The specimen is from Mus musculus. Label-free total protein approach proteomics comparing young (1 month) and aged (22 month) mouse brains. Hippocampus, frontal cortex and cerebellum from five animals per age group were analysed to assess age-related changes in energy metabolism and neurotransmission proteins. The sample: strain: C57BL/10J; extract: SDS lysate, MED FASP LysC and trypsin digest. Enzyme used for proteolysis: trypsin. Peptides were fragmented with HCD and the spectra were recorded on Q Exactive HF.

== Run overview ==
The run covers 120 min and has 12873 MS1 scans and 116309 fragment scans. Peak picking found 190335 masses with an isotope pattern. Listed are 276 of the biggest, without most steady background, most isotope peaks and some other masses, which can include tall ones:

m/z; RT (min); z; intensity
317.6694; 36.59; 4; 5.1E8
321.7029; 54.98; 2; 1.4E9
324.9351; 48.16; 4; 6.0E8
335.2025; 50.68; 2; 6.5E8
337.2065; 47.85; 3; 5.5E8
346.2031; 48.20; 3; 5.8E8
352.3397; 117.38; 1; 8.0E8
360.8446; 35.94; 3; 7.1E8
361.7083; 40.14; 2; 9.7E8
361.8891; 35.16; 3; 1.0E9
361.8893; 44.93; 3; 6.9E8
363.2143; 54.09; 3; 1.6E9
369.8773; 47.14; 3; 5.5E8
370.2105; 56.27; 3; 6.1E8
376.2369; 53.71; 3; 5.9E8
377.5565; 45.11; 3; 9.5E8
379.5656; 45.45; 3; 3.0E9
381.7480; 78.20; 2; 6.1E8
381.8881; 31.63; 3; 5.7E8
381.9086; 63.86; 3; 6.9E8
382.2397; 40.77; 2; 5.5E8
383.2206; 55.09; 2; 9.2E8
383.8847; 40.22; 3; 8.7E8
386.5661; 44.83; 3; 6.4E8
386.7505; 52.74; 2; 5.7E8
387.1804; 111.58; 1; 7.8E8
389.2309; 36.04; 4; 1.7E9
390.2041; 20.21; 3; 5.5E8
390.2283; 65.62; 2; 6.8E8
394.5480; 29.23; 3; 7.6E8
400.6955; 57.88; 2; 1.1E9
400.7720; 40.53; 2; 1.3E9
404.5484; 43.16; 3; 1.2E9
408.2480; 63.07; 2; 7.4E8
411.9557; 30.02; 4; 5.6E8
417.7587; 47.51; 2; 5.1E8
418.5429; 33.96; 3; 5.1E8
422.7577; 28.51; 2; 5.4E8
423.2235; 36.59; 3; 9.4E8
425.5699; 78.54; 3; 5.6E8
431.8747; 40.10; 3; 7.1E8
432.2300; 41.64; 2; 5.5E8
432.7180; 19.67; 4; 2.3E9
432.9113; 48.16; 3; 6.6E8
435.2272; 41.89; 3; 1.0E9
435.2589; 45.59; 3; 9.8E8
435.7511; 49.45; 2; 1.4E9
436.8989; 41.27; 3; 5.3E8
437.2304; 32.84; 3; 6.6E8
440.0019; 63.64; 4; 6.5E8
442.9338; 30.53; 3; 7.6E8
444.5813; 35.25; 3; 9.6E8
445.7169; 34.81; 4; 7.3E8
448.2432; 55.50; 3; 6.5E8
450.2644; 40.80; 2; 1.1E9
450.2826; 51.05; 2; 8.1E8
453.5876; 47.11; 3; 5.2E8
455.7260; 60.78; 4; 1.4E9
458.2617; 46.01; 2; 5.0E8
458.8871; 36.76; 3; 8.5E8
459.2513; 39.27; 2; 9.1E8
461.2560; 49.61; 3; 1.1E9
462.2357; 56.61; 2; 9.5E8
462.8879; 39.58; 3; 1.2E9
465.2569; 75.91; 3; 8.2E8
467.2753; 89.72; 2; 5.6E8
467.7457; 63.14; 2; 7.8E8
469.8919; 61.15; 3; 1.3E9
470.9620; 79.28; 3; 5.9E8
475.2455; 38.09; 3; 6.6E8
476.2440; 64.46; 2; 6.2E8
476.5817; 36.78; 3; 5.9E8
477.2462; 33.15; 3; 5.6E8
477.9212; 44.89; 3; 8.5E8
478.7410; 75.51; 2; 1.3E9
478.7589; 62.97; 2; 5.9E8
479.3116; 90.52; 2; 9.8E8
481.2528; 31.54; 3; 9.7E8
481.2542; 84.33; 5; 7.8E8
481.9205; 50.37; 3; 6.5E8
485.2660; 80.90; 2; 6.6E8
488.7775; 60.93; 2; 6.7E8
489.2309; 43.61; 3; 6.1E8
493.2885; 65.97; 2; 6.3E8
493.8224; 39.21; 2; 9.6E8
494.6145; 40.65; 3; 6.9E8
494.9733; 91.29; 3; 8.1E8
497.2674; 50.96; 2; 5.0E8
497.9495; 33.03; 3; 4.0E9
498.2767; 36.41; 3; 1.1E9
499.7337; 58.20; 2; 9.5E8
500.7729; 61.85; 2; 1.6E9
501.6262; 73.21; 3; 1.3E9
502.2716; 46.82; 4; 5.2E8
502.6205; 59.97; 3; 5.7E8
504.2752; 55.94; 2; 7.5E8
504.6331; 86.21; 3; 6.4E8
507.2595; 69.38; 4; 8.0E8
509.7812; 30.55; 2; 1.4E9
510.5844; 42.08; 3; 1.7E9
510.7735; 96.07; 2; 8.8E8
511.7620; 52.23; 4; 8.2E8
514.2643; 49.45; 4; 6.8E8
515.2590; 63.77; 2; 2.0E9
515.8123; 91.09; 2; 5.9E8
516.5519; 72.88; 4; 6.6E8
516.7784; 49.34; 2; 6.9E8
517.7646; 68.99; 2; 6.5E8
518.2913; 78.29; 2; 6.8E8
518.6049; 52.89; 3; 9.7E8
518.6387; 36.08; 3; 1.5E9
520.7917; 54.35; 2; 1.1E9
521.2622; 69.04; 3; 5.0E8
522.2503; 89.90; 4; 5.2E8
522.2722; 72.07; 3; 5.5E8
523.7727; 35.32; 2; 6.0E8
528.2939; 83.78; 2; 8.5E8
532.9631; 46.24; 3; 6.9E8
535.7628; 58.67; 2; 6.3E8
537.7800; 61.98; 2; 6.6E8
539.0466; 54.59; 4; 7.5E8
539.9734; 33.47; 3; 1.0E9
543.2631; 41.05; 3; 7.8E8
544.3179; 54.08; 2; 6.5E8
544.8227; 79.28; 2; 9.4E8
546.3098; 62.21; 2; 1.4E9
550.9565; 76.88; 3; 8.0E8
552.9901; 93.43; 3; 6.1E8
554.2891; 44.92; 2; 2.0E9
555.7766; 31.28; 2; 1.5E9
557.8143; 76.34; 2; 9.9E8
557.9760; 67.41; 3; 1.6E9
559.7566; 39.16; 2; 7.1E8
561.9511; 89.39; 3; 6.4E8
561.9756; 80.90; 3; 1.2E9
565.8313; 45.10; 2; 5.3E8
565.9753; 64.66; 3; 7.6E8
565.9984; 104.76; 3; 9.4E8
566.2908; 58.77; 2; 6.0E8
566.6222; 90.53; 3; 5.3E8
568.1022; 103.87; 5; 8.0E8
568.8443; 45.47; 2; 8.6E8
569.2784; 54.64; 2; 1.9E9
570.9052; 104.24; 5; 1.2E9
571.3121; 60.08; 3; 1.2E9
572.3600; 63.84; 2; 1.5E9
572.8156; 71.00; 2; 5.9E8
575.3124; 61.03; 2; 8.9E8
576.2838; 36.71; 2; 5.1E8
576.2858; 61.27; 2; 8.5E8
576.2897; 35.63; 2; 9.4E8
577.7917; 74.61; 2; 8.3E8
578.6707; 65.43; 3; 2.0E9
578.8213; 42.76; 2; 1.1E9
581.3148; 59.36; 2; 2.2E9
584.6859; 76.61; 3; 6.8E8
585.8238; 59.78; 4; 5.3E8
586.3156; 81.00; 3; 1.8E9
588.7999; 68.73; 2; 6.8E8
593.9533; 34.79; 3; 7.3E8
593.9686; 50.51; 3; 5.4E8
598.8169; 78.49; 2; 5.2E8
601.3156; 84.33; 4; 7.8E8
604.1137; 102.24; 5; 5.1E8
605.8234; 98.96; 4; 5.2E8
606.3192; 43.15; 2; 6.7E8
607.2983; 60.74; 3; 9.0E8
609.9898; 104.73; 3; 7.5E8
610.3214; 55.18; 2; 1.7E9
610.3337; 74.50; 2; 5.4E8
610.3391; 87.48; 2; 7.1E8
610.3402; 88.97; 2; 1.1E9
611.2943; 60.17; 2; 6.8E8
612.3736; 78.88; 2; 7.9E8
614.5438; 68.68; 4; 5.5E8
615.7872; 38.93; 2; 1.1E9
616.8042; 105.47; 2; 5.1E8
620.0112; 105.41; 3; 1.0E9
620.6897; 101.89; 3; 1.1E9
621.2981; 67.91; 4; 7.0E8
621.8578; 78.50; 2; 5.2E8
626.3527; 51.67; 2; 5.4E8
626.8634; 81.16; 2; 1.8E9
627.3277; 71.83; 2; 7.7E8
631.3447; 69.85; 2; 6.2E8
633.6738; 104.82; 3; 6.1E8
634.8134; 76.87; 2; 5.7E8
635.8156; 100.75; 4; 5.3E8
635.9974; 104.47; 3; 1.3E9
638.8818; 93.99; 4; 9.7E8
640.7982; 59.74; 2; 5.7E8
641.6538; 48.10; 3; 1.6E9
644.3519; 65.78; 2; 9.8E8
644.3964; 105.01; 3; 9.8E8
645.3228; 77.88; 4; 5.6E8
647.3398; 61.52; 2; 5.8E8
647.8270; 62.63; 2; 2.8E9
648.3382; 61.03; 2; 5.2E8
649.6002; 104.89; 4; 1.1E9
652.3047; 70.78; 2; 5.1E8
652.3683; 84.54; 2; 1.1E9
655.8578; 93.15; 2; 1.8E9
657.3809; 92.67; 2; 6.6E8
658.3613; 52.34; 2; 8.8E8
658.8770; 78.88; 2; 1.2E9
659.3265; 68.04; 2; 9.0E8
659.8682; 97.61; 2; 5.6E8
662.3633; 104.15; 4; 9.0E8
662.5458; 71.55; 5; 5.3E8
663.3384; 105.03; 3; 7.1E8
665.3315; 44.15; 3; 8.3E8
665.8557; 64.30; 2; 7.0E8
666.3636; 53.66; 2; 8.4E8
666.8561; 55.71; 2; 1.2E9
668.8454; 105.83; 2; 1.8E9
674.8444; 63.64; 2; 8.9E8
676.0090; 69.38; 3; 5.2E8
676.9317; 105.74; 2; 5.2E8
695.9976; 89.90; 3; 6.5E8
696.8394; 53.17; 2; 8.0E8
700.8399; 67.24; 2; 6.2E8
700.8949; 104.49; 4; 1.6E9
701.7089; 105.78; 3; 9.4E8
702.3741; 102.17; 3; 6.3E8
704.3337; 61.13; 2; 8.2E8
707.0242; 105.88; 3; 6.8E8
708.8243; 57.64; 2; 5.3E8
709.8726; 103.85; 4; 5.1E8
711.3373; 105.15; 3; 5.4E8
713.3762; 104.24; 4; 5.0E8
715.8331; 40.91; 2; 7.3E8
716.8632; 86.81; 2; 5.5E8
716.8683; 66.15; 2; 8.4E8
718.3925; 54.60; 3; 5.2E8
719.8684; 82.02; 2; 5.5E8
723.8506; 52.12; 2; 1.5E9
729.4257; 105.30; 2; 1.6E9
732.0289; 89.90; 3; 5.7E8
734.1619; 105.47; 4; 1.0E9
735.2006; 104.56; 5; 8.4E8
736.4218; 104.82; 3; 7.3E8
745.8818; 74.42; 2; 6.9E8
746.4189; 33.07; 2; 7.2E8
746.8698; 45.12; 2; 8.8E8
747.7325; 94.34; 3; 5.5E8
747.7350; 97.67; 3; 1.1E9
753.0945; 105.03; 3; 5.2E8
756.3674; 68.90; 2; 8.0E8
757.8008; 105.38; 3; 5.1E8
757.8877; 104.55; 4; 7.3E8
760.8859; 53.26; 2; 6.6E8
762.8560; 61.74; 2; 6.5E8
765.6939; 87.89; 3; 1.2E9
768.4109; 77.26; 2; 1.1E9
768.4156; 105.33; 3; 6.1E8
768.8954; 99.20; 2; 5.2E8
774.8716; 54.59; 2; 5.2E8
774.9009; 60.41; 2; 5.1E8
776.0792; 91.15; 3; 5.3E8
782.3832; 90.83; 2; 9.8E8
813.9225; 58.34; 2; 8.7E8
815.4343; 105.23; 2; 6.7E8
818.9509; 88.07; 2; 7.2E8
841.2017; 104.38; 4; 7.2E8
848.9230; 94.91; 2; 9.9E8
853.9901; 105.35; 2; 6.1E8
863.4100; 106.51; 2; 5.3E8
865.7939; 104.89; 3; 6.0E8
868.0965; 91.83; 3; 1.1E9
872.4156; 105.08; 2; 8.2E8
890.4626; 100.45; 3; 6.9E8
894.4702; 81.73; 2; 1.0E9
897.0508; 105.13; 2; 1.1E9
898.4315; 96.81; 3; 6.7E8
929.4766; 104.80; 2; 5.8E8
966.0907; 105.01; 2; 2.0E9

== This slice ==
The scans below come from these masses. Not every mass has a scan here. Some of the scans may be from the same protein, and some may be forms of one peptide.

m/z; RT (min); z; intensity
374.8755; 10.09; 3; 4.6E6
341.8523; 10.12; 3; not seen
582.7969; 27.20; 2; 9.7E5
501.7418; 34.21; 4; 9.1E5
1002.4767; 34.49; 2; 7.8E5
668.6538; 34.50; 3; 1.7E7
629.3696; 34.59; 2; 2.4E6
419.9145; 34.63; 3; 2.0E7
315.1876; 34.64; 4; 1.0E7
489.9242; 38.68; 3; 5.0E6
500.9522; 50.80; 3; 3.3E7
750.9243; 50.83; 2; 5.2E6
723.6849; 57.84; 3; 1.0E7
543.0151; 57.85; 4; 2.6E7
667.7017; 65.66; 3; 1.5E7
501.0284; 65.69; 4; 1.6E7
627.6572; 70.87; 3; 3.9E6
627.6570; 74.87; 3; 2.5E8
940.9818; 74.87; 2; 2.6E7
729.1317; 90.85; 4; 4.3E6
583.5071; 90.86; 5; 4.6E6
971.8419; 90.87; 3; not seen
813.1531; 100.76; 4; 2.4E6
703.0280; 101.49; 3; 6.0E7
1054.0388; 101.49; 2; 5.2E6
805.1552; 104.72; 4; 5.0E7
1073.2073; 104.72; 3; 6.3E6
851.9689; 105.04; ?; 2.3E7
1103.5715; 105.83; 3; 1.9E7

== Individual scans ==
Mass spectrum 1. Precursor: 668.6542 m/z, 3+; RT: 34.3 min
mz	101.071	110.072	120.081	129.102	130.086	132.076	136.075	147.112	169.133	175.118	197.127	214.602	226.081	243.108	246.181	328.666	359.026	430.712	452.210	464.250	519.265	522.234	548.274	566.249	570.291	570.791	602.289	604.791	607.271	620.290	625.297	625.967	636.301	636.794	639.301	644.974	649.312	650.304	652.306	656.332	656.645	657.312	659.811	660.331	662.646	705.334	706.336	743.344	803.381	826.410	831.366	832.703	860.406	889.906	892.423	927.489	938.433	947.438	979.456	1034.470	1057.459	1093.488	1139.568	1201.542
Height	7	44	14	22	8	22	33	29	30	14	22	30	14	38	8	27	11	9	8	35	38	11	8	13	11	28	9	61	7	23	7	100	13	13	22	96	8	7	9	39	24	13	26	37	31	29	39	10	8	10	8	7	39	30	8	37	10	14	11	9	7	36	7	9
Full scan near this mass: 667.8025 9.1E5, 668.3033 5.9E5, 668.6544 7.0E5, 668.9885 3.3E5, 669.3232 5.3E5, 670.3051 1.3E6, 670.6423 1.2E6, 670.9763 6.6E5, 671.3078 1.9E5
Interpreted peaks: 175.118 is y1 | 519.265 is y4 | 656.332 is y5 | 328.666 is y5^2+ | 803.381 is y6 | 860.406 is y7 | 430.712 is y7^2+ | 947.438 is y8 | 1034.470 is y9 | 625.297 is y12^2+ | 889.906 is y18^2+ | 938.433 is y19^2+ | 826.410 is b10 | 1201.542 is b15 | 743.344 is b17^2+ | 639.301 is y5-NH3 | 652.306 is y13-NH3^2+ | 101.071 is a2 | 662.646 is precursor-H2O^3+ | 110.072 is imm(H) | 120.081 is imm(F)
First choice: AGPGGTRSAAGSSSGFHSWAR [99%]
Protein: Neurofilament heavy polypeptide (Nefh, P19246)

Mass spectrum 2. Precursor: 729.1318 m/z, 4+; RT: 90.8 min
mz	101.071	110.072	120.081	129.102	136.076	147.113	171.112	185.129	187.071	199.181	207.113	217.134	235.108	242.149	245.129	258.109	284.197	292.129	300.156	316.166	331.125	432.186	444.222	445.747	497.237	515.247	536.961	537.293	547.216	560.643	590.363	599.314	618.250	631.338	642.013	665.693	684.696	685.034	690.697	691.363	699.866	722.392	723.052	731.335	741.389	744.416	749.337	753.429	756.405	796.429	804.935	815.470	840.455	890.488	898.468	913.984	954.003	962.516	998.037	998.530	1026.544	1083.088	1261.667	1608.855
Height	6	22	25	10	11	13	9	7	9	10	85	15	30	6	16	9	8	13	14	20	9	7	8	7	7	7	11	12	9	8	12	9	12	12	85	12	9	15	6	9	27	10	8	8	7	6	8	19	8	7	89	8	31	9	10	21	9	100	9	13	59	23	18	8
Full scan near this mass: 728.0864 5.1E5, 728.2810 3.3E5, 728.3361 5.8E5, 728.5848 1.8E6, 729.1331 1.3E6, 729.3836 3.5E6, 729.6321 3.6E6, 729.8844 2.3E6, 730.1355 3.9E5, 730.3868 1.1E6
Interpreted peaks: 147.113 is y1 | 590.363 is y5 | 753.429 is y6 | 890.488 is y7 | 445.747 is y7^2+ | 1261.667 is y12 | 631.338 is y12^2+ | 699.866 is y13^2+ | 756.405 is y14^2+ | 1608.855 is y15 | 804.935 is y15^2+ | 536.961 is y15^3+ | 840.455 is y16^2+ | 560.643 is y16^3+ | 913.984 is y17^2+ | 962.516 is y18^2+ | 642.013 is y18^3+ | 998.037 is y19^2+ | 665.693 is y19^3+ | 1026.544 is y20^2+ | 684.696 is y20^3+ | 1083.088 is y21^2+ | 722.392 is y21^3+ | 235.108 is b2 | 292.129 is b3 | 129.102 is y1-H2O | 537.293 is y9-NH3^2+ | 691.363 is y13-NH3^2+ | 796.429 is y15-NH3^2+ | 954.003 is y18-NH3^2+ | 432.186 is b5-H2O | 547.216 is b6-H2O | 618.250 is b7-H2O | 731.335 is b8-H2O | 207.113 is a2 | 171.112 is int LG | 185.129 is int AL | 187.071 is int AD | 217.134 is int PF-CO | 242.149 is int LGA | 245.129 is int PF | 258.109 is int ADA | 284.197 is int LLG | 300.156 is int DAL | 316.166 is int APF | 331.125 is int GSAD | 110.072 is imm(H) | 120.081 is imm(F) | 136.076 is imm(Y) | 685.034 is y20^3+ iso1
First choice: SFGSADALLGAPFAPLHGGGSLHYSLSRK [99%]
Protein: Neurofilament heavy polypeptide (Nefh, P19246)

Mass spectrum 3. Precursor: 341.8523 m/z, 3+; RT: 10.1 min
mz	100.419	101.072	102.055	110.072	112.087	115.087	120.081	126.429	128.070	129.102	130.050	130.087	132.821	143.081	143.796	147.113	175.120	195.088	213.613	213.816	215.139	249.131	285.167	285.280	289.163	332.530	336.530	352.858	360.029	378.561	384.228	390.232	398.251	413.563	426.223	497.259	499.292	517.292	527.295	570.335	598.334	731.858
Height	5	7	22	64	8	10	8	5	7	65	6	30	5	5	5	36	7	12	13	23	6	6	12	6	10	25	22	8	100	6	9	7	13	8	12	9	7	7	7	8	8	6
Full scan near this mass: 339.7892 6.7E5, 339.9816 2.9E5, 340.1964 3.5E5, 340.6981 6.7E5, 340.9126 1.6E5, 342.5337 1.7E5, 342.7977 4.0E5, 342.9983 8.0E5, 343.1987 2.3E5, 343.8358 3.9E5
Interpreted peaks: 175.120 is y1 | 289.163 is y2 | 426.223 is y3 | 213.613 is y3^2+ | 497.259 is y4 | 249.131 is y4^2+ | 285.167 is b2 | 398.251 is b3 | 527.295 is b4 | 598.334 is b5 | 570.335 is a5 | 101.072 is imm(Q) | 102.055 is imm(E) | 110.072 is imm(H) | 112.087 is imm(R-NH3)
First choice: RQLEAHNR [99%]
Protein: Neurofilament heavy polypeptide (Nefh, P19246)

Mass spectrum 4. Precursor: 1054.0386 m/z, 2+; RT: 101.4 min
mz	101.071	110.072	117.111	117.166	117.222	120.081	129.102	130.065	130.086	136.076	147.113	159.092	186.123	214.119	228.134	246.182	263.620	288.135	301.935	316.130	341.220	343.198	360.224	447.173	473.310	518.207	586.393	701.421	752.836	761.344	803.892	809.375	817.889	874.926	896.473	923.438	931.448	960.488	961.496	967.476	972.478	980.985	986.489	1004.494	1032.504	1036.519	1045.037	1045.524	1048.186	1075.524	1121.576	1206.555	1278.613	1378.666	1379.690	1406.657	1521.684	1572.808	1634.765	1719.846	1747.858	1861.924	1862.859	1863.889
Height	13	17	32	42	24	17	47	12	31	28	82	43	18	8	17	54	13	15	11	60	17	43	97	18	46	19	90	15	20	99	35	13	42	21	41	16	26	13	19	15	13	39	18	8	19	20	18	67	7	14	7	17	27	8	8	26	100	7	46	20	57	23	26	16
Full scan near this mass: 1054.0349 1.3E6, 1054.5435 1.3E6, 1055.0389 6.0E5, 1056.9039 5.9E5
Interpreted peaks: 147.113 is y1 | 246.182 is y2 | 360.224 is y3 | 473.310 is y4 | 586.393 is y5 | 701.421 is y6 | 1121.576 is y9 | 896.473 is y15^2+ | 316.130 is b2 | 447.173 is b3 | 518.207 is b4 | 986.489 is b8 | 1406.657 is b11 | 1521.684 is b12 | 761.344 is b12^2+ | 1634.765 is b13 | 817.889 is b13^2+ | 1747.858 is b14 | 931.448 is b15^2+ | 980.985 is b16^2+ | 129.102 is y1-H2O | 130.086 is y1-NH3 | 343.198 is y3-NH3 | 752.836 is b12-NH3^2+ | 809.375 is b13-NH3^2+ | 972.478 is b16-NH3^2+ | 288.135 is a2 | 1378.666 is a11 | 1719.846 is a14 | 1045.037 is precursor-H2O^2+ | 1045.524 is precursor-NH3^2+ | 186.123 is int NV-CO | 214.119 is int NV | 228.134 is int LN | 341.220 is int LLN | 101.071 is imm(Q) | 136.076 is imm(Y) | 159.092 is imm(W)
First choice: WEMAAQLREYQDLLNVK [99%]
Protein: Neurofilament heavy polypeptide (Nefh, P19246)

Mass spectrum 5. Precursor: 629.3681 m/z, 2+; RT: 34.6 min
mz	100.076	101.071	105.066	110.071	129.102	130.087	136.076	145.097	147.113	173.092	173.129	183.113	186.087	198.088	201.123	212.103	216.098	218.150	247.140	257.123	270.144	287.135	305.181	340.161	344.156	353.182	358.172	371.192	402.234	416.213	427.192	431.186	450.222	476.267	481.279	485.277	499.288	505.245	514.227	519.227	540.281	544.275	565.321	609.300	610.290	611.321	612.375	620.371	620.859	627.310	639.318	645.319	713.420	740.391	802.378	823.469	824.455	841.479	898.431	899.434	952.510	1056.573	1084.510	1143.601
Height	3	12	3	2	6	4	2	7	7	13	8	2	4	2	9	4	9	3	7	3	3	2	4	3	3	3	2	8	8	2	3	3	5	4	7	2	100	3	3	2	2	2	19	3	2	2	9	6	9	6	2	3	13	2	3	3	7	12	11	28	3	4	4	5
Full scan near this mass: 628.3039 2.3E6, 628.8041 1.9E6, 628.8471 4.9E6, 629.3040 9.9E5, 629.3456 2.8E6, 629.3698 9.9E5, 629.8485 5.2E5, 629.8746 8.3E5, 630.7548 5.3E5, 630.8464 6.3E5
Interpreted peaks: 147.113 is y1 | 218.150 is y2 | 485.277 is b8^2+ | 129.102 is y1-H2O | 130.087 is y1-NH3 | 201.123 is y2-NH3 | 823.469 is b7-NH3 | 952.510 is b8-NH3 | 476.267 is b8-H2O^2+ | 620.371 is precursor-H2O^2+ | 620.859 is precursor-NH3^2+
First choice: VRLDRLSEAAK [90%]
Protein: Neurofilament heavy polypeptide (Nefh, P19246)

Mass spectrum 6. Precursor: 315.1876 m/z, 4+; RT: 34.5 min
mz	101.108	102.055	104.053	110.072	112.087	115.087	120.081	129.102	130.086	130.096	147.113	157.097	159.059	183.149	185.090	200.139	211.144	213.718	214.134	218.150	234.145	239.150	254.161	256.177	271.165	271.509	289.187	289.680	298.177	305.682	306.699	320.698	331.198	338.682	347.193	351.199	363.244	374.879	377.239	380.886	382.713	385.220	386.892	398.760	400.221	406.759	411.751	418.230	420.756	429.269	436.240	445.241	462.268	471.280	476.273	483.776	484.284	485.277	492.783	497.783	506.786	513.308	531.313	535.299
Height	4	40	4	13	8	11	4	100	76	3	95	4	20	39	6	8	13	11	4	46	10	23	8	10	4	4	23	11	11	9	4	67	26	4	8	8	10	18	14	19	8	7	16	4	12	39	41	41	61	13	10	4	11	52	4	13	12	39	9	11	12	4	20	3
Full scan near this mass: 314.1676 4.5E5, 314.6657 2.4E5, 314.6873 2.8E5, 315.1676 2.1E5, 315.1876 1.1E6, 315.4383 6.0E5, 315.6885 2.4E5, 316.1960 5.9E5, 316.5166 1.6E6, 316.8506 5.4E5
The same neutral mass as scan 5, in a different charge state and at about the same time. Recurring here: that scan's b8^2+, y1 and y2.
Interpreted peaks: 147.113 is y1 | 218.150 is y2 | 289.187 is y3 | 418.230 is y4 | 445.241 is y8^2+ | 386.892 is y10^3+ | 256.177 is b2 | 484.284 is b4 | 320.698 is b5^2+ | 214.134 is b5^3+ | 377.239 is b6^2+ | 420.756 is b7^2+ | 485.277 is b8^2+ | 129.102 is y1-H2O | 130.086 is y1-NH3 | 200.139 is y2-H2O | 400.221 is y4-H2O | 436.240 is y8-H2O^2+ | 239.150 is b2-NH3 | 120.081 is b2-NH3^2+ | 411.751 is b7-H2O^2+ | 476.273 is b8-H2O^2+ | 385.220 is int RLD | 101.108 is imm(K) | 102.055 is imm(E) | 112.087 is imm(R-NH3)
First choice: VRLDRLSEAAK [99%]
Protein: Neurofilament heavy polypeptide (Nefh, P19246)

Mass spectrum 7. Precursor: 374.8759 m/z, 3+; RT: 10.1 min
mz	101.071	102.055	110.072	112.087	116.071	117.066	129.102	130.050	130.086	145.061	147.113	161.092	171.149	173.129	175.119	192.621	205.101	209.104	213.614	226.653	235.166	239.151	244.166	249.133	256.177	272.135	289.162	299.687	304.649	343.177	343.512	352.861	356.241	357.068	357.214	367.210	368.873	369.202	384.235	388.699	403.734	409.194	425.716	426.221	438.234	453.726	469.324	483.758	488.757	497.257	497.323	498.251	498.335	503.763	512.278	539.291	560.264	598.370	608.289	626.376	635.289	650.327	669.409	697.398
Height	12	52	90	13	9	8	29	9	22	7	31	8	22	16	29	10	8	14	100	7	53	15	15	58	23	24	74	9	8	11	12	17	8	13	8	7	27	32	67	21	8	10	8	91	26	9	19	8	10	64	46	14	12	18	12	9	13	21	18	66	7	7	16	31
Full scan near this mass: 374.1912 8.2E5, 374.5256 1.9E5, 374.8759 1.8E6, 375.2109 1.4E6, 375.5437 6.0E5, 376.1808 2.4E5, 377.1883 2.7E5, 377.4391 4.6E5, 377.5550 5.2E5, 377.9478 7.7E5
Against scan 3, the neutral mass is about 99.07 Da heavier. The peaks in common include that scan's y1, y2, y3, y3^2+, y4 and y4^2+. Moved by the same mass: scan 3's b2 to 384.235 (b3 here), b3 to 497.323 (b4 here), b5 to 697.398 (b6 here).
Interpreted peaks: 175.119 is y1 | 289.162 is y2 | 426.221 is y3 | 213.614 is y3^2+ | 497.257 is y4 | 249.133 is y4^2+ | 512.278 is y8^2+ | 256.177 is b2 | 384.235 is b3 | 192.621 is b3^2+ | 497.323 is b4 | 697.398 is b6 | 272.135 is y2-NH3 | 409.194 is y3-NH3 | 205.101 is y3-NH3^2+ | 608.289 is y5-H2O | 304.649 is y5-H2O^2+ | 425.716 is y7-NH3^2+ | 503.763 is y8-NH3^2+ | 239.151 is b2-NH3 | 367.210 is b3-NH3 | 356.241 is a3 | 469.324 is a4 | 669.409 is a6 | 368.873 is precursor-H2O^3+ | 369.202 is precursor-NH3^3+ | 209.104 is int AH | 101.071 is imm(Q) | 102.055 is imm(E) | 110.072 is imm(H) | 112.087 is imm(R-NH3)
First choice: VRQLEAHNR [99%]
Protein: Neurofilament heavy polypeptide (Nefh, P19246)

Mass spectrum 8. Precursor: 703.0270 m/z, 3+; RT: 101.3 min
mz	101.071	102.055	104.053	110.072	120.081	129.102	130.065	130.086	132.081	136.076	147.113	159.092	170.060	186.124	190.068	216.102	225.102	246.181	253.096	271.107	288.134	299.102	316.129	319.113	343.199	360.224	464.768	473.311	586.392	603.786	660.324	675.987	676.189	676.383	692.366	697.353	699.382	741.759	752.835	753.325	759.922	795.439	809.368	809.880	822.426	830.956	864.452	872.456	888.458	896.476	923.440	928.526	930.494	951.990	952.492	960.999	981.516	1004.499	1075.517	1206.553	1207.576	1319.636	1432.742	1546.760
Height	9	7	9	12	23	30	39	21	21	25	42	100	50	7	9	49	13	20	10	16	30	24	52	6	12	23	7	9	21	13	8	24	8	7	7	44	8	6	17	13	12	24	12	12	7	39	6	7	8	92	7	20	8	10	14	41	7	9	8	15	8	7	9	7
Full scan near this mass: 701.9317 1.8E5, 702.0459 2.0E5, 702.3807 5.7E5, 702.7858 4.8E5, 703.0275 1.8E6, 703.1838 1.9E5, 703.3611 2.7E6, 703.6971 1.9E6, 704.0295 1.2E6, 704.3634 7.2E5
The same neutral mass as scan 4, at another charge and at about the same time. Recurring here: that scan's b2, y1, y2, y3, y4, y5 and y15^2+.
Interpreted peaks: 147.113 is y1 | 246.181 is y2 | 360.224 is y3 | 473.311 is y4 | 586.392 is y5 | 759.922 is y12^2+ | 795.439 is y13^2+ | 830.956 is y14^2+ | 896.476 is y15^2+ | 960.999 is y16^2+ | 316.129 is b2 | 129.102 is y1-H2O | 130.086 is y1-NH3 | 343.199 is y3-NH3 | 951.990 is y16-H2O^2+ | 952.492 is y16-NH3^2+ | 752.835 is b12-NH3^2+ | 809.368 is b13-NH3^2+ | 288.134 is a2 | 697.353 is precursor-NH3^3+ | 101.071 is imm(Q) | 102.055 is imm(E) | 104.053 is imm(M) | 136.076 is imm(Y) | 159.092 is imm(W)
First choice: WEMAAQLREYQDLLNVK [99%]
Protein: Neurofilament heavy polypeptide (Nefh, P19246)

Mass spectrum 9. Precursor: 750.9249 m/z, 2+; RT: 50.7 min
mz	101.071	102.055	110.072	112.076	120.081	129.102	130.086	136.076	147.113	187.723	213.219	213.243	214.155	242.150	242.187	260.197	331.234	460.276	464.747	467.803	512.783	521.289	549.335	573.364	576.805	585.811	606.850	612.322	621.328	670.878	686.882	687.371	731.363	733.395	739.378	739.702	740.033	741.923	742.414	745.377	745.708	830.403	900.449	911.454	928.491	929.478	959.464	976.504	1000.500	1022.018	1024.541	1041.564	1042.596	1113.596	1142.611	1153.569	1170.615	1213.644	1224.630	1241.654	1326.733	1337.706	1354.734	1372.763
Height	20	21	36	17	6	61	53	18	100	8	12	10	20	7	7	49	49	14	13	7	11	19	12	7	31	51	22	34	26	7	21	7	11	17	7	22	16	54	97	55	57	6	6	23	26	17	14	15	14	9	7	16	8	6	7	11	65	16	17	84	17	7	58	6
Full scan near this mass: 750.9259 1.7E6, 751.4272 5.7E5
Interpreted peaks: 147.113 is y1 | 260.197 is y2 | 331.234 is y3 | 460.276 is y4 | 573.364 is y5 | 242.150 is b2 | 928.491 is b8 | 464.747 is b8^2+ | 1041.564 is b9 | 521.289 is b9^2+ | 1170.615 is b10 | 585.811 is b10^2+ | 1241.654 is b11 | 621.328 is b11^2+ | 1354.734 is b12 | 129.102 is y1-H2O | 130.086 is y1-NH3 | 242.187 is y2-H2O | 1042.596 is y9-H2O | 911.454 is b8-NH3 | 1024.541 is b9-NH3 | 576.805 is b10-H2O^2+ | 1224.630 is b11-NH3 | 612.322 is b11-H2O^2+ | 1337.706 is b12-NH3 | 101.071 is a1 | 214.155 is a2 | 1142.611 is a10 | 1326.733 is a12 | 741.923 is precursor-H2O^2+ | 742.414 is precursor-NH3^2+ | 102.055 is imm(E)
First choice: QLQARTTELEALK [99%]
Protein: Neurofilament heavy polypeptide (Nefh, P19246)

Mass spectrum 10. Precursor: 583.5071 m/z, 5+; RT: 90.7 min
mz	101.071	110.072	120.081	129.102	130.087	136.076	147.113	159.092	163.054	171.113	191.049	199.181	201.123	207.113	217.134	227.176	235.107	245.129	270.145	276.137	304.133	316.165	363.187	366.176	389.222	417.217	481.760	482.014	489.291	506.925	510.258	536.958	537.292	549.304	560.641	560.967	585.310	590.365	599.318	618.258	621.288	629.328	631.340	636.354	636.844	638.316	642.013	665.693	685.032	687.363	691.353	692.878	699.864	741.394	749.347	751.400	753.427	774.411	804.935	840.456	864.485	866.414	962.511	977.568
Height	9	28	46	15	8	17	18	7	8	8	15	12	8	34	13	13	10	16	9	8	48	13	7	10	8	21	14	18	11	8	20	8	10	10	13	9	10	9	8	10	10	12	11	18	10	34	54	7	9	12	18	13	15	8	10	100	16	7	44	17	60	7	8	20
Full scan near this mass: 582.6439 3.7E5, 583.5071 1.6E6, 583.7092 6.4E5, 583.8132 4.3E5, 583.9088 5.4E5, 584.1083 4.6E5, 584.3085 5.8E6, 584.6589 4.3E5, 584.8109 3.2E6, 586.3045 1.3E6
The same neutral mass as scan 2, in a different charge state and at about the same time. The peaks in common include that scan's y13^2+, y15^2+, y15^3+, y16^2+, y16^3+, y18^2+, y18^3+ and y19^3+.
Interpreted peaks: 147.113 is y1 | 590.365 is y5 | 753.427 is y6 | 631.340 is y12^2+ | 699.864 is y13^2+ | 804.935 is y15^2+ | 536.958 is y15^3+ | 840.456 is y16^2+ | 560.641 is y16^3+ | 962.511 is y18^2+ | 642.013 is y18^3+ | 665.693 is y19^3+ | 235.107 is b2 | 749.347 is b8 | 129.102 is y1-H2O | 130.087 is y1-NH3 | 537.292 is y9-NH3^2+ | 691.353 is y13-NH3^2+ | 618.258 is b7-H2O | 207.113 is a2 | 316.165 is int APF | 110.072 is imm(H) | 120.081 is imm(F) | 136.076 is imm(Y)
First choice: SFGSADALLGAPFAPLHGGGSLHYSLSRK [90%]
Protein: Neurofilament heavy polypeptide (Nefh, P19246)

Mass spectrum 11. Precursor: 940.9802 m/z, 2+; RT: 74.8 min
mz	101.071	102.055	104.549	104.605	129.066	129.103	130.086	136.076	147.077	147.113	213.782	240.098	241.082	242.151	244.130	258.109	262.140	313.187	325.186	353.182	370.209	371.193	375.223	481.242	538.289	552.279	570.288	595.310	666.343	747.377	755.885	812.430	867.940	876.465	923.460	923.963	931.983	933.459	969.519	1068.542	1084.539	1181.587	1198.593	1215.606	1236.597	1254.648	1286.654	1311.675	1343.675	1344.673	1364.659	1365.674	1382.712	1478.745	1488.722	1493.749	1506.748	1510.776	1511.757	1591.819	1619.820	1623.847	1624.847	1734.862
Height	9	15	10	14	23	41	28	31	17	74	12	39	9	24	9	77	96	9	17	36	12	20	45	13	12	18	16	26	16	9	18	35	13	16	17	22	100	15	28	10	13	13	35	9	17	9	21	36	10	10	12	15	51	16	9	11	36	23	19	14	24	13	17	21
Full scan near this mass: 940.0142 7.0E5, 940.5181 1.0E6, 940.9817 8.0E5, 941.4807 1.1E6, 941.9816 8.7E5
Interpreted peaks: 147.113 is y1 | 262.140 is y2 | 375.223 is y3 | 538.289 is y4 | 595.310 is y5 | 666.343 is y6 | 969.519 is y8 | 1084.539 is y9 | 1198.593 is y10 | 1311.675 is y11 | 1382.712 is y12 | 1510.776 is y13 | 755.885 is y13^2+ | 1623.847 is y14 | 812.430 is y14^2+ | 876.465 is y15^2+ | 258.109 is b2 | 371.193 is b3 | 570.288 is b5 | 1068.542 is b9 | 1215.606 is b10 | 1286.654 is b11 | 1343.675 is b12 | 1506.748 is b13 | 1619.820 is b14 | 1734.862 is b15 | 867.940 is b15^2+ | 129.103 is y1-H2O | 130.086 is y1-NH3 | 244.130 is y2-H2O | 1365.674 is y12-NH3 | 1493.749 is y13-NH3 | 747.377 is y13-NH3^2+ | 240.098 is b2-H2O | 241.082 is b2-NH3 | 353.182 is b3-H2O | 481.242 is b4-H2O | 552.279 is b5-H2O | 1488.722 is b13-H2O | 102.055 is a1 | 1478.745 is a13 | 1591.819 is a14 | 931.983 is precursor-H2O^2+ | 129.066 is int AG | 242.151 is int QL | 313.187 is int LQA | 370.209 is int QLQ | 101.071 is imm(Q) | 136.076 is imm(Y) | 1344.673 is b12 iso1 | 1624.847 is y14 iso1
First choice: EQLQALNDRFAGYIDK [99%]
Protein: Neurofilament heavy polypeptide (Nefh, P19246)

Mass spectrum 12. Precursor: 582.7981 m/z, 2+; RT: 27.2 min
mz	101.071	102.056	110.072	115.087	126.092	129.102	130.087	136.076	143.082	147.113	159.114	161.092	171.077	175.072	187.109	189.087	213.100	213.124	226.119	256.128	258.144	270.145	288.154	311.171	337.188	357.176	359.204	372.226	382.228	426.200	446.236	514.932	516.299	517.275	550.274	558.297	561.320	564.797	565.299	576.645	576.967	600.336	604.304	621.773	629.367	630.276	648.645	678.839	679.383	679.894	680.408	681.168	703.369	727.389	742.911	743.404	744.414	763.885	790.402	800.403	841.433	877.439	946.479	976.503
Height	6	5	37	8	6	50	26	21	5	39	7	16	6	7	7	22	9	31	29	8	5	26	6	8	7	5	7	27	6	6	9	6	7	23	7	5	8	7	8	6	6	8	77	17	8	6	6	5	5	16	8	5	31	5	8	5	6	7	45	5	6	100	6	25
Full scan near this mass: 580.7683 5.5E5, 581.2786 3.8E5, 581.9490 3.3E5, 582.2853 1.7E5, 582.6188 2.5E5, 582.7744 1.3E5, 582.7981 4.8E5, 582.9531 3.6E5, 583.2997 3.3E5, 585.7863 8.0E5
Interpreted peaks: 359.204 is y3 | 446.236 is y4 | 517.275 is y5 | 604.304 is y6 | 703.369 is y7 | 790.402 is y8 | 877.439 is y9 | 976.503 is y10 | 189.087 is b2 | 288.154 is b3 | 171.077 is b2-H2O | 270.145 is b3-H2O | 357.176 is b4-H2O | 161.092 is a2 | 159.114 is int SV-CO | 175.072 is int SS | 187.109 is int SV | 256.128 is int ASP | 258.144 is int VSA
First choice: TSVSSVSASPSR [99%]
Protein: Neurofilament heavy polypeptide (Nefh, P19246)

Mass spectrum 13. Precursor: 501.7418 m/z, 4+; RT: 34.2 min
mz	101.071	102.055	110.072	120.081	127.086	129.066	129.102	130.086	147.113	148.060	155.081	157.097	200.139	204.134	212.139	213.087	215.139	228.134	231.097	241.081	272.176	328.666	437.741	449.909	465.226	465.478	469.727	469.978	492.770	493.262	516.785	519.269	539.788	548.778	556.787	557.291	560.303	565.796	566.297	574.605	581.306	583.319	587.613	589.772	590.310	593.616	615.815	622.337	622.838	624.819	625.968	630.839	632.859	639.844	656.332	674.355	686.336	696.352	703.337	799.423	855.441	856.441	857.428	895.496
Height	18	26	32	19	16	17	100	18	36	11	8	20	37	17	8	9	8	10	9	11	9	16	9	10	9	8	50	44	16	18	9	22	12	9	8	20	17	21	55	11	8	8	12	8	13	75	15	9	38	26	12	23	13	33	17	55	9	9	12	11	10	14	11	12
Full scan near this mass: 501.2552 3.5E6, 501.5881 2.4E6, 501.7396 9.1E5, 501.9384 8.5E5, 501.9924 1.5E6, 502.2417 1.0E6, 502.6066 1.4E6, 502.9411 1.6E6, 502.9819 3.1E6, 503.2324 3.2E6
Same neutral mass as scan 1, in a different charge state and at about the same time. Shared peaks include that scan's y4, y5 and y5^2+.
Interpreted peaks: 519.269 is y4 | 656.332 is y5 | 328.666 is y5^2+ | 589.772 is y11^2+ | 574.605 is y17^3+ | 593.616 is y18^3+ | 625.968 is y19^3+ | 469.727 is y19^4+ | 129.066 is b2 | 465.226 is y8-H2O^2+ | 101.071 is a2 | 110.072 is imm(H) | 120.081 is imm(F) | 469.978 is y19^4+ iso1
First choice: AGPGGTRSAAGSSSGFHSWAR [90%]
Protein: Neurofilament heavy polypeptide (Nefh, P19246)

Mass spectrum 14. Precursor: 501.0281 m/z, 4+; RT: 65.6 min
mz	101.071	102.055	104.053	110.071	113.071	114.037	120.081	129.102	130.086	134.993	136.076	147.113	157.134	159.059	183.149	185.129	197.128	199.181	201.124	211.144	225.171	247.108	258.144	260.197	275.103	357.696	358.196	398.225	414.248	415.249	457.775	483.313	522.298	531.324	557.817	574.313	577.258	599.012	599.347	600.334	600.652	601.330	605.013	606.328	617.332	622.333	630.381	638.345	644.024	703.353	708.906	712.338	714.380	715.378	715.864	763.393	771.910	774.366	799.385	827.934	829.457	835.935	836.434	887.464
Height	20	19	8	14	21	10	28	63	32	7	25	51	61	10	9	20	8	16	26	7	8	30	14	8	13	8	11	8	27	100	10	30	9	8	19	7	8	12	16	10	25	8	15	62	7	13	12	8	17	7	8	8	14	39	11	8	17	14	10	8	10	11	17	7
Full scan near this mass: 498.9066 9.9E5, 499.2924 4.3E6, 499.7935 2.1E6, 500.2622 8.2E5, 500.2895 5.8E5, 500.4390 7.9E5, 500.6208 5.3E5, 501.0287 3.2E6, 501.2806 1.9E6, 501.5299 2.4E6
Interpreted peaks: 147.113 is y1 | 457.775 is y8^2+ | 522.298 is y9^2+ | 557.817 is y10^2+ | 622.333 is y11^2+ | 606.328 is y16^3+ | 644.024 is y17^3+ | 185.129 is b2 | 630.381 is b6 | 887.464 is b8 | 129.102 is y1-H2O | 130.086 is y1-NH3 | 258.144 is y2-NH3 | 599.347 is y5-NH3 | 157.134 is a2 | 101.071 is imm(Q) | 102.055 is imm(E) | 120.081 is imm(F)
First choice: ALARFAQEAEAARVELQK [90%]
Protein: Neurofilament heavy polypeptide (Nefh, P19246)

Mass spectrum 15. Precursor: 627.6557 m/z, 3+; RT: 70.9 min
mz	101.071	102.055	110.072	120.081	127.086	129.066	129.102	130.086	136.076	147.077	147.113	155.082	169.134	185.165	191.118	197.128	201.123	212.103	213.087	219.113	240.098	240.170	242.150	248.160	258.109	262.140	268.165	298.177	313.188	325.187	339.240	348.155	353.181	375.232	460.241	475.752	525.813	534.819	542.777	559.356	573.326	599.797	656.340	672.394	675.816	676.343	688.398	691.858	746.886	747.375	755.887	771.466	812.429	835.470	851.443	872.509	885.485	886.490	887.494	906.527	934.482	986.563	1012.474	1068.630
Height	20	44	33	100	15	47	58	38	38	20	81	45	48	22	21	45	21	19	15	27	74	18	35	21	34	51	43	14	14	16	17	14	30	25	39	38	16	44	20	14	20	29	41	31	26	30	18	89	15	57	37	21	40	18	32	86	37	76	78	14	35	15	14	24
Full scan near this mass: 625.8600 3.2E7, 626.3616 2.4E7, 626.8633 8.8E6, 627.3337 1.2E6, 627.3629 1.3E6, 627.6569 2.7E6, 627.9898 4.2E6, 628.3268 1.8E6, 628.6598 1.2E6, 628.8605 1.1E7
The same neutral mass as scan 11, at another charge, but 4 min earlier. The peaks in common include that scan's b2, y1, y2, y13^2+ and y14^2+.
Interpreted peaks: 147.113 is y1 | 262.140 is y2 | 542.777 is y9^2+ | 599.797 is y10^2+ | 656.340 is y11^2+ | 691.858 is y12^2+ | 755.887 is y13^2+ | 812.429 is y14^2+ | 258.109 is b2 | 129.102 is y1-H2O | 130.086 is y1-NH3 | 746.886 is y13-H2O^2+ | 747.375 is y13-NH3^2+ | 240.098 is b2-H2O | 353.181 is b3-H2O | 102.055 is a1 | 313.188 is int LQA | 101.071 is imm(Q) | 120.081 is imm(F) | 136.076 is imm(Y)
First choice: EQLQALNDRFAGYIDK [99%]
Protein: Neurofilament heavy polypeptide (Nefh, P19246)

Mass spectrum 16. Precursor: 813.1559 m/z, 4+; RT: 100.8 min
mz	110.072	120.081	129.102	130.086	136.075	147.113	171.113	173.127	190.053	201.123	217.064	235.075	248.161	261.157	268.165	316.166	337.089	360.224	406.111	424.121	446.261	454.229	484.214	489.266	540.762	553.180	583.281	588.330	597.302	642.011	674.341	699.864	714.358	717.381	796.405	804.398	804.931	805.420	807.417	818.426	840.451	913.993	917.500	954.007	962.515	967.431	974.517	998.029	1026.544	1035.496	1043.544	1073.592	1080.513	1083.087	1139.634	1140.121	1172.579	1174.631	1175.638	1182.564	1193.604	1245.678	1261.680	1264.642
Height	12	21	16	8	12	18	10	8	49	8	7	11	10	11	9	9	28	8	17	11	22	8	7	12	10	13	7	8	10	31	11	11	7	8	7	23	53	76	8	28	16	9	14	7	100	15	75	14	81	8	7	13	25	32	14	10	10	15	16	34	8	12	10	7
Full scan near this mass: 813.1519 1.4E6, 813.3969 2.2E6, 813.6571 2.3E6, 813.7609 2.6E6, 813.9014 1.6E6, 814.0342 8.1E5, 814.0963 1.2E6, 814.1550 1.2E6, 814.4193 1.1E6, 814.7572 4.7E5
Relative to scan 10, the neutral mass is about 336.10 Da heavier. Recurring here: that scan's y1, y13^2+, y15^2+, y16^2+, y18^2+ and y18^3+.
Interpreted peaks: 147.113 is y1 | 1261.680 is y12 | 699.864 is y13^2+ | 804.931 is y15^2+ | 840.451 is y16^2+ | 913.993 is y17^2+ | 962.515 is y18^2+ | 642.011 is y18^3+ | 998.029 is y19^2+ | 1026.544 is y20^2+ | 1083.087 is y21^2+ | 1139.634 is y22^2+ | 190.053 is b1 | 337.089 is b2 | 424.121 is b3 | 1080.513 is b22^2+ | 129.102 is y1-H2O | 130.086 is y1-NH3 | 1073.592 is y9-NH3 | 954.007 is y18-NH3^2+ | 406.111 is b3-H2O | 553.180 is b4-H2O | 171.113 is int LG | 173.127 is int SL-CO | 201.123 is int SL | 217.064 is int M[Oxidation]S-H2O | 235.075 is int M[Oxidation]S | 316.166 is int APF | 110.072 is imm(H) | 120.081 is imm(F) | 136.075 is imm(Y)
First choice: [Acetyl]-M[Oxidation]M[Oxidation]SFGSADALLGAPFAPLHGGGSLHYSLSRK [99%]
Protein: Neurofilament heavy polypeptide (Nefh, P19246)

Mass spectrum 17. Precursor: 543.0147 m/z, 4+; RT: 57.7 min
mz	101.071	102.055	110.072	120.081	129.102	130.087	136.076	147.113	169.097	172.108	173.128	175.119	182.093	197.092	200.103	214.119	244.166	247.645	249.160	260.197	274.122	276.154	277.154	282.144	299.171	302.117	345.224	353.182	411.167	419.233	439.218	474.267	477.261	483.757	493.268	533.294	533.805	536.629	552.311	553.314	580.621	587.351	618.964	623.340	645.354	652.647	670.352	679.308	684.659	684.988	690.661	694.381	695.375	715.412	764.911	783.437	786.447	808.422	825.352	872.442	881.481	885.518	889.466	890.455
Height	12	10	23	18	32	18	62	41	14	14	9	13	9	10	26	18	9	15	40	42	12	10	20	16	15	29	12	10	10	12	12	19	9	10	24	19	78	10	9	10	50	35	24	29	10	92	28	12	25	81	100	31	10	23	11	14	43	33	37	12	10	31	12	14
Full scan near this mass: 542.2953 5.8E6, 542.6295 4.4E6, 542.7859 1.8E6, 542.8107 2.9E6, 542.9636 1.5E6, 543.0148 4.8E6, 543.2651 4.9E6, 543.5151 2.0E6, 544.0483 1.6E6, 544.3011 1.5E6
Interpreted peaks: 175.119 is y1 | 247.645 is y3^2+ | 419.233 is y6^2+ | 483.757 is y7^2+ | 580.621 is y14^3+ | 618.964 is y15^3+ | 652.647 is y16^3+ | 690.661 is y17^3+ | 214.119 is b2 | 477.261 is y3-NH3 | 197.092 is b2-NH3 | 101.071 is imm(Q) | 102.055 is imm(E) | 136.076 is imm(Y)
First choice: VNTDAMRSAQEEITEYRR [90%]
Protein: Neurofilament heavy polypeptide (Nefh, P19246)

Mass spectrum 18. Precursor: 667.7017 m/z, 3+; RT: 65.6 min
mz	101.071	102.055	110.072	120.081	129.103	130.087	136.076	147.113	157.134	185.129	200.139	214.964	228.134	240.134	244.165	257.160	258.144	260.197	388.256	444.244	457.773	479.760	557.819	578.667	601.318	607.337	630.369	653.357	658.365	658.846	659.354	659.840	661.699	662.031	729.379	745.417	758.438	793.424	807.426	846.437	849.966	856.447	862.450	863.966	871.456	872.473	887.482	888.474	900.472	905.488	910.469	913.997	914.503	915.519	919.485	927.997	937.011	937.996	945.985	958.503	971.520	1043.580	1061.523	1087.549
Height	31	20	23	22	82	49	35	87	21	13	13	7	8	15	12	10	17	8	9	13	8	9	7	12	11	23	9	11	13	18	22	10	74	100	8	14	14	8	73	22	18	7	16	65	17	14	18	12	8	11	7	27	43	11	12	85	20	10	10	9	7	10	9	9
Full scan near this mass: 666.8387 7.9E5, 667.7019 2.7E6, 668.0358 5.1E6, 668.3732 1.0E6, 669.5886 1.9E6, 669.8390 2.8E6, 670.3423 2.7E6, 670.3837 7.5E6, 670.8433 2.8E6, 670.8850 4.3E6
The same neutral mass as scan 14, at another charge and at about the same time. Recurring here: that scan's b2, b6, b8, y1, y8^2+ and y10^2+.
Interpreted peaks: 147.113 is y1 | 388.256 is y3 | 457.773 is y8^2+ | 1043.580 is y9 | 557.819 is y10^2+ | 185.129 is b2 | 630.369 is b6 | 758.438 is b7 | 887.482 is b8 | 444.244 is b8^2+ | 958.503 is b9 | 479.760 is b9^2+ | 1087.549 is b10 | 807.426 is b15^2+ | 863.966 is b16^2+ | 927.997 is b17^2+ | 129.103 is y1-H2O | 130.087 is y1-NH3 | 257.160 is y2-H2O | 258.144 is y2-NH3 | 900.472 is y16-NH3^2+ | 919.485 is b17-NH3^2+ | 157.134 is a2 | 661.699 is precursor-H2O^3+ | 662.031 is precursor-NH3^3+ | 101.071 is imm(Q) | 102.055 is imm(E) | 120.081 is imm(F)
First choice: ALARFAQEAEAARVELQK [99%]
Protein: Neurofilament heavy polypeptide (Nefh, P19246)

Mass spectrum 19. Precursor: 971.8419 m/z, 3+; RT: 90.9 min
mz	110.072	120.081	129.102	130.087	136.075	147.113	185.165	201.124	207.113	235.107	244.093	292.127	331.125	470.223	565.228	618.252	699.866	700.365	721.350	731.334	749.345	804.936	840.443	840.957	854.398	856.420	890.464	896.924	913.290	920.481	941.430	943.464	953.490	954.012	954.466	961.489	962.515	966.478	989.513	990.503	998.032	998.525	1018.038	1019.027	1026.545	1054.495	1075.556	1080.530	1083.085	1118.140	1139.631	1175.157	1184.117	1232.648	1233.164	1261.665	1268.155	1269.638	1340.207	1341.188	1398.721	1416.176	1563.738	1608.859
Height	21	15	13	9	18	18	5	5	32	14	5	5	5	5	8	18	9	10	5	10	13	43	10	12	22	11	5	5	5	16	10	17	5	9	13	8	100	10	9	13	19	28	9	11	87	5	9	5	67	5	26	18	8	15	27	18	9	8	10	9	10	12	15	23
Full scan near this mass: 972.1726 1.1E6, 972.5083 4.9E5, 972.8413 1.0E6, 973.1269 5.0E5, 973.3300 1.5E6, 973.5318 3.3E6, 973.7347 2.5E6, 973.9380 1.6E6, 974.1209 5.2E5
The same neutral mass as scan 10, in a different charge state and at about the same time. Recurring here: that scan's b2, b8, y1, y13^2+, y15^2+, y16^2+ and y18^2+.
Interpreted peaks: 147.113 is y1 | 1261.665 is y12 | 1398.721 is y13 | 699.866 is y13^2+ | 1608.859 is y15 | 804.936 is y15^2+ | 840.443 is y16^2+ | 962.515 is y18^2+ | 998.032 is y19^2+ | 1026.545 is y20^2+ | 1083.085 is y21^2+ | 1139.631 is y22^2+ | 1175.157 is y23^2+ | 1232.648 is y24^2+ | 1340.207 is y27^2+ | 235.107 is b2 | 292.127 is b3 | 565.228 is b6 | 749.345 is b8 | 990.503 is b11 | 129.102 is y1-H2O | 130.087 is y1-NH3 | 954.012 is y18-NH3^2+ | 989.513 is y19-NH3^2+ | 1018.038 is y20-NH3^2+ | 618.252 is b7-H2O | 731.334 is b8-H2O | 207.113 is a2 | 721.350 is a8 | 201.124 is int SL | 331.125 is int GSAD | 110.072 is imm(H) | 120.081 is imm(F) | 136.075 is imm(Y) | 700.365 is y13^2+ iso1 | 998.525 is y19^2+ iso1
First choice: SFGSADALLGAPFAPLHGGGSLHYSLSRK [99%]
Protein: Neurofilament heavy polypeptide (Nefh, P19246)

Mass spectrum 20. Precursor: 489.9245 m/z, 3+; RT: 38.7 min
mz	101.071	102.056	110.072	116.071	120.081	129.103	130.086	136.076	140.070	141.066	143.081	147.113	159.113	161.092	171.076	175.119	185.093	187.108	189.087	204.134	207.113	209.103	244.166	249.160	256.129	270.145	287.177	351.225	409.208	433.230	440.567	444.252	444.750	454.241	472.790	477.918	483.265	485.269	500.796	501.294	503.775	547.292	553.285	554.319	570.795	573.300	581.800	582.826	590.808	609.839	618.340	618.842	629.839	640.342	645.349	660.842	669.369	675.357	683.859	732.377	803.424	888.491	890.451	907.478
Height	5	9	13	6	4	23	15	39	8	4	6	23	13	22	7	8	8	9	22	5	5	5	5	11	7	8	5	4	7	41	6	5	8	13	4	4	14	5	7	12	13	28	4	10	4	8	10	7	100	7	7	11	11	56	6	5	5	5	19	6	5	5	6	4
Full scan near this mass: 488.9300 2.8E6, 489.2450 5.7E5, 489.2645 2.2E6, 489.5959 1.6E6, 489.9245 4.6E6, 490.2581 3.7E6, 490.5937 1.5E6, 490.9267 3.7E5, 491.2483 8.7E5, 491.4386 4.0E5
Interpreted peaks: 175.119 is y1 | 907.478 is y8 | 454.241 is y8^2+ | 503.775 is y9^2+ | 547.292 is y10^2+ | 590.808 is y11^2+ | 640.342 is y12^2+ | 683.859 is y13^2+ | 189.087 is b2 | 645.349 is y5-NH3 | 732.377 is y6-NH3 | 803.424 is y7-NH3 | 890.451 is y8-NH3 | 581.800 is y11-H2O^2+ | 171.076 is b2-H2O | 270.145 is b3-H2O | 161.092 is a2 | 159.113 is int SV-CO | 185.093 is int SP | 187.108 is int SV | 256.129 is int ASP | 120.081 is imm(F)
First choice: TSVSSVSASPSRFR [99%]
Protein: Neurofilament heavy polypeptide (Nefh, P19246)

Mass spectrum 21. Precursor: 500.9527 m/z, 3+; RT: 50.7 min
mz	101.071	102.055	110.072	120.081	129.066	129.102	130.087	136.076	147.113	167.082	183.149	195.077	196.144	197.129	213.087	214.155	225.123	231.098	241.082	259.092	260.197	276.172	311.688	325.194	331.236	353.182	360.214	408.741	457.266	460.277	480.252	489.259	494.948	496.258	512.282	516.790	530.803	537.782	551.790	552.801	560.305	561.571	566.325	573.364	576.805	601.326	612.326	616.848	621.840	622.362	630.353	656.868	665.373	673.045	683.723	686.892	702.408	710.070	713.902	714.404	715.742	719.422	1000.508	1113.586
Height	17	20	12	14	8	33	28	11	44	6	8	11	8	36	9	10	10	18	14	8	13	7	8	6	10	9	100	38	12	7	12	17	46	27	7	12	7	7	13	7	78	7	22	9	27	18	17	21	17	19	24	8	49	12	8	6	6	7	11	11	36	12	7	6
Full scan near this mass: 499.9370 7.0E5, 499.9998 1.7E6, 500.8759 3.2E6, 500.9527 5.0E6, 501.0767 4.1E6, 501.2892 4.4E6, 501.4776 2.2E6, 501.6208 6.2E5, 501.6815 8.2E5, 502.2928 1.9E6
The same neutral mass as scan 9, at another charge and at about the same time. The peaks in common include scan 9's y1, y2, y3, y4 and y5.
Interpreted peaks: 147.113 is y1 | 260.197 is y2 | 331.236 is y3 | 460.277 is y4 | 573.364 is y5 | 702.408 is y6 | 530.803 is y9^2+ | 566.325 is y10^2+ | 630.353 is y11^2+ | 686.892 is y12^2+ | 129.102 is y1-H2O | 130.087 is y1-NH3 | 621.840 is y11-NH3^2+ | 225.123 is b2-NH3 | 353.182 is b3-NH3 | 512.282 is b9-H2O^2+ | 576.805 is b10-H2O^2+ | 612.326 is b11-H2O^2+ | 101.071 is a1 | 214.155 is a2 | 494.948 is precursor-H2O^3+ | 102.055 is imm(E)
First choice: QLQARTTELEALK [99%]
Protein: Neurofilament heavy polypeptide (Nefh, P19246)

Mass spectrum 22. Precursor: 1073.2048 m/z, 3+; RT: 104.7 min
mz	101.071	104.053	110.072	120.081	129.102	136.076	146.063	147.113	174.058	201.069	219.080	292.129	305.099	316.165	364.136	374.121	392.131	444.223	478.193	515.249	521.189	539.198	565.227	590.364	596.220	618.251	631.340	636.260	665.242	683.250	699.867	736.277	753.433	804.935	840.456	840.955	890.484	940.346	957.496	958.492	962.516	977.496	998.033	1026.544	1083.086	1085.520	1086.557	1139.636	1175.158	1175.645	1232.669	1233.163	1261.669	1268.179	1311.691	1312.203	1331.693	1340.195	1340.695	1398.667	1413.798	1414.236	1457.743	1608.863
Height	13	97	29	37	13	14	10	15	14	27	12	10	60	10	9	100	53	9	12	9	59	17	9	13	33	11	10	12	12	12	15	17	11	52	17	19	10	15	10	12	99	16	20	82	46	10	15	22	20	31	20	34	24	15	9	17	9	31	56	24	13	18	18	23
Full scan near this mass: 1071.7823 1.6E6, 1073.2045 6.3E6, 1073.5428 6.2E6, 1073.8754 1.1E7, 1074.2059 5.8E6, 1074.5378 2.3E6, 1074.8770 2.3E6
Relative to scan 16, this peptide measures about 32.00 Da lighter. The peaks in common include that scan's y13^2+, y15^2+, y16^2+, y18^2+, y19^2+, y20^2+, y21^2+ and y22^2+.
Interpreted peaks: 147.113 is y1 | 590.364 is y5 | 753.433 is y6 | 890.484 is y7 | 1261.669 is y12 | 631.340 is y12^2+ | 699.867 is y13^2+ | 1608.863 is y15 | 804.935 is y15^2+ | 840.456 is y16^2+ | 962.516 is y18^2+ | 998.033 is y19^2+ | 1026.544 is y20^2+ | 1083.086 is y21^2+ | 1139.636 is y22^2+ | 1175.158 is y23^2+ | 1232.669 is y24^2+ | 1268.179 is y25^2+ | 1311.691 is y26^2+ | 1340.195 is y27^2+ | 174.058 is b1 | 305.099 is b2 | 392.131 is b3 | 539.198 is b4 | 596.220 is b5 | 683.250 is b6 | 940.346 is b9 | 129.102 is y1-H2O | 1331.693 is y27-NH3^2+ | 374.121 is b3-H2O | 521.189 is b4-H2O | 665.242 is b6-H2O | 736.277 is b7-H2O | 146.063 is a1 | 364.136 is a3 | 201.069 is int MS-H2O | 219.080 is int MS | 292.129 is int SFG | 316.165 is int APF | 104.053 is imm(M) | 110.072 is imm(H) | 120.081 is imm(F) | 136.076 is imm(Y) | 840.955 is y16^2+ iso1 | 1233.163 is y24^2+ iso1 | 1312.203 is y26^2+ iso1 | 1340.695 is y27^2+ iso1
First choice: [Acetyl]-MMSFGSADALLGAPFAPLHGGGSLHYSLSRK [99%]
Protein: Neurofilament heavy polypeptide (Nefh, P19246)

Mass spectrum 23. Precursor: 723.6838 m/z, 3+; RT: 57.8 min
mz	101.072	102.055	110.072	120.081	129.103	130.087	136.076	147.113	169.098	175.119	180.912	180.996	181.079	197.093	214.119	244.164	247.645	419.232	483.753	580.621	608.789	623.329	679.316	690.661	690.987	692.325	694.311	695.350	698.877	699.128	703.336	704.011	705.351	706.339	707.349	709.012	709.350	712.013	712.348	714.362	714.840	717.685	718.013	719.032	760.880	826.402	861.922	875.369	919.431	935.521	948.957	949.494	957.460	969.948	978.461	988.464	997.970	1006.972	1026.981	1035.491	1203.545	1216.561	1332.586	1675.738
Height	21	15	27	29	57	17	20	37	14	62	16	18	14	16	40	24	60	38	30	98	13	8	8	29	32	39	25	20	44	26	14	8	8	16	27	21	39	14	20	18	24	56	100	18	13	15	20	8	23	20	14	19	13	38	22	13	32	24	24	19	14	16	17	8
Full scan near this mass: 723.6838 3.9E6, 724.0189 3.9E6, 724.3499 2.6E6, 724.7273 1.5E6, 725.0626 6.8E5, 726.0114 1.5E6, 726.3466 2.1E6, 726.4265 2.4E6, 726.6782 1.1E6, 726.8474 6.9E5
Same neutral mass as scan 17, in a different charge state and at about the same time. The peaks in common include that scan's b2, y1, y3^2+, y6^2+, y7^2+ and y17^3+.
Interpreted peaks: 175.119 is y1 | 247.645 is y3^2+ | 623.329 is y4 | 419.232 is y6^2+ | 483.753 is y7^2+ | 978.461 is y16^2+ | 1035.491 is y17^2+ | 690.661 is y17^3+ | 214.119 is b2 | 1203.545 is b11 | 1332.586 is b12 | 997.970 is b17^2+ | 707.349 is y5-NH3 | 760.880 is y12-NH3^2+ | 826.402 is y13-NH3^2+ | 861.922 is y14-NH3^2+ | 919.431 is y15-NH3^2+ | 969.948 is y16-NH3^2+ | 1026.981 is y17-NH3^2+ | 197.093 is b2-NH3 | 717.685 is precursor-H2O^3+ | 718.013 is precursor-NH3^3+ | 101.072 is imm(Q) | 102.055 is imm(E) | 136.076 is imm(Y)
First choice: VNTDAMRSAQEEITEYRR [90%]
Protein: Neurofilament heavy polypeptide (Nefh, P19246)

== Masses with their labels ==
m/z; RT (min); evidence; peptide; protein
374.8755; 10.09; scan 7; VRQLEAHNR; Nefh
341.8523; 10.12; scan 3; RQLEAHNR; Nefh
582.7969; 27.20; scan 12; TSVSSVSASPSR; Nefh
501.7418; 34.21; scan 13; AGPGGTRSAAGSSSGFHSWAR; Nefh
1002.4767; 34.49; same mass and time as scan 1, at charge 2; AGPGGTRSAAGSSSGFHSWAR; Nefh
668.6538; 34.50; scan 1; AGPGGTRSAAGSSSGFHSWAR; Nefh
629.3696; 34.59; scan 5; VRLDRLSEAAK; Nefh
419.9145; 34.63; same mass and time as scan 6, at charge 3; VRLDRLSEAAK; Nefh
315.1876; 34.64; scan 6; VRLDRLSEAAK; Nefh
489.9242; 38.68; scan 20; TSVSSVSASPSRFR; Nefh
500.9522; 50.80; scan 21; QLQARTTELEALK; Nefh
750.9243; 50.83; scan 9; QLQARTTELEALK; Nefh
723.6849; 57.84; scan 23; VNTDAMRSAQEEITEYRR; Nefh
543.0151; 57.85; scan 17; VNTDAMRSAQEEITEYRR; Nefh
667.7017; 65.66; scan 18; ALARFAQEAEAARVELQK; Nefh
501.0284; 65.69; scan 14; ALARFAQEAEAARVELQK; Nefh
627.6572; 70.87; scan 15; EQLQALNDRFAGYIDK; Nefh
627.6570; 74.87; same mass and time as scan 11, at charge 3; EQLQALNDRFAGYIDK; Nefh
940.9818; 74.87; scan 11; EQLQALNDRFAGYIDK; Nefh
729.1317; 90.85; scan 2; SFGSADALLGAPFAPLHGGGSLHYSLSRK; Nefh
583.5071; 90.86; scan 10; SFGSADALLGAPFAPLHGGGSLHYSLSRK; Nefh
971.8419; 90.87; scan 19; SFGSADALLGAPFAPLHGGGSLHYSLSRK; Nefh
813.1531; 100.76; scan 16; [Acetyl]-M[Oxidation]M[Oxidation]SFGSADALLGAPFAPLHGGGSLHYSLSRK; Nefh
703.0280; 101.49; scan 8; WEMAAQLREYQDLLNVK; Nefh
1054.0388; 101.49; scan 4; WEMAAQLREYQDLLNVK; Nefh
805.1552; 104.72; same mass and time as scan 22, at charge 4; [Acetyl]-MMSFGSADALLGAPFAPLHGGGSLHYSLSRK; Nefh
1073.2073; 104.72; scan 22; [Acetyl]-MMSFGSADALLGAPFAPLHGGGSLHYSLSRK; Nefh
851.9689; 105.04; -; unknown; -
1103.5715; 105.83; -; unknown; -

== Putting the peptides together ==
- Scans 1, 2, 3, 4, 5, 6, 7, 8, 9, 10, 11, 12, 13, 14, 15, 16, 17, 18, 19, 20, 21, 22 and 23: 13 peptides of Neurofilament heavy polypeptide (Nefh, P19246). These scans cover residues 1-66, 97-121, 199-216, 293-334 and 374-390 of its 1090 residues.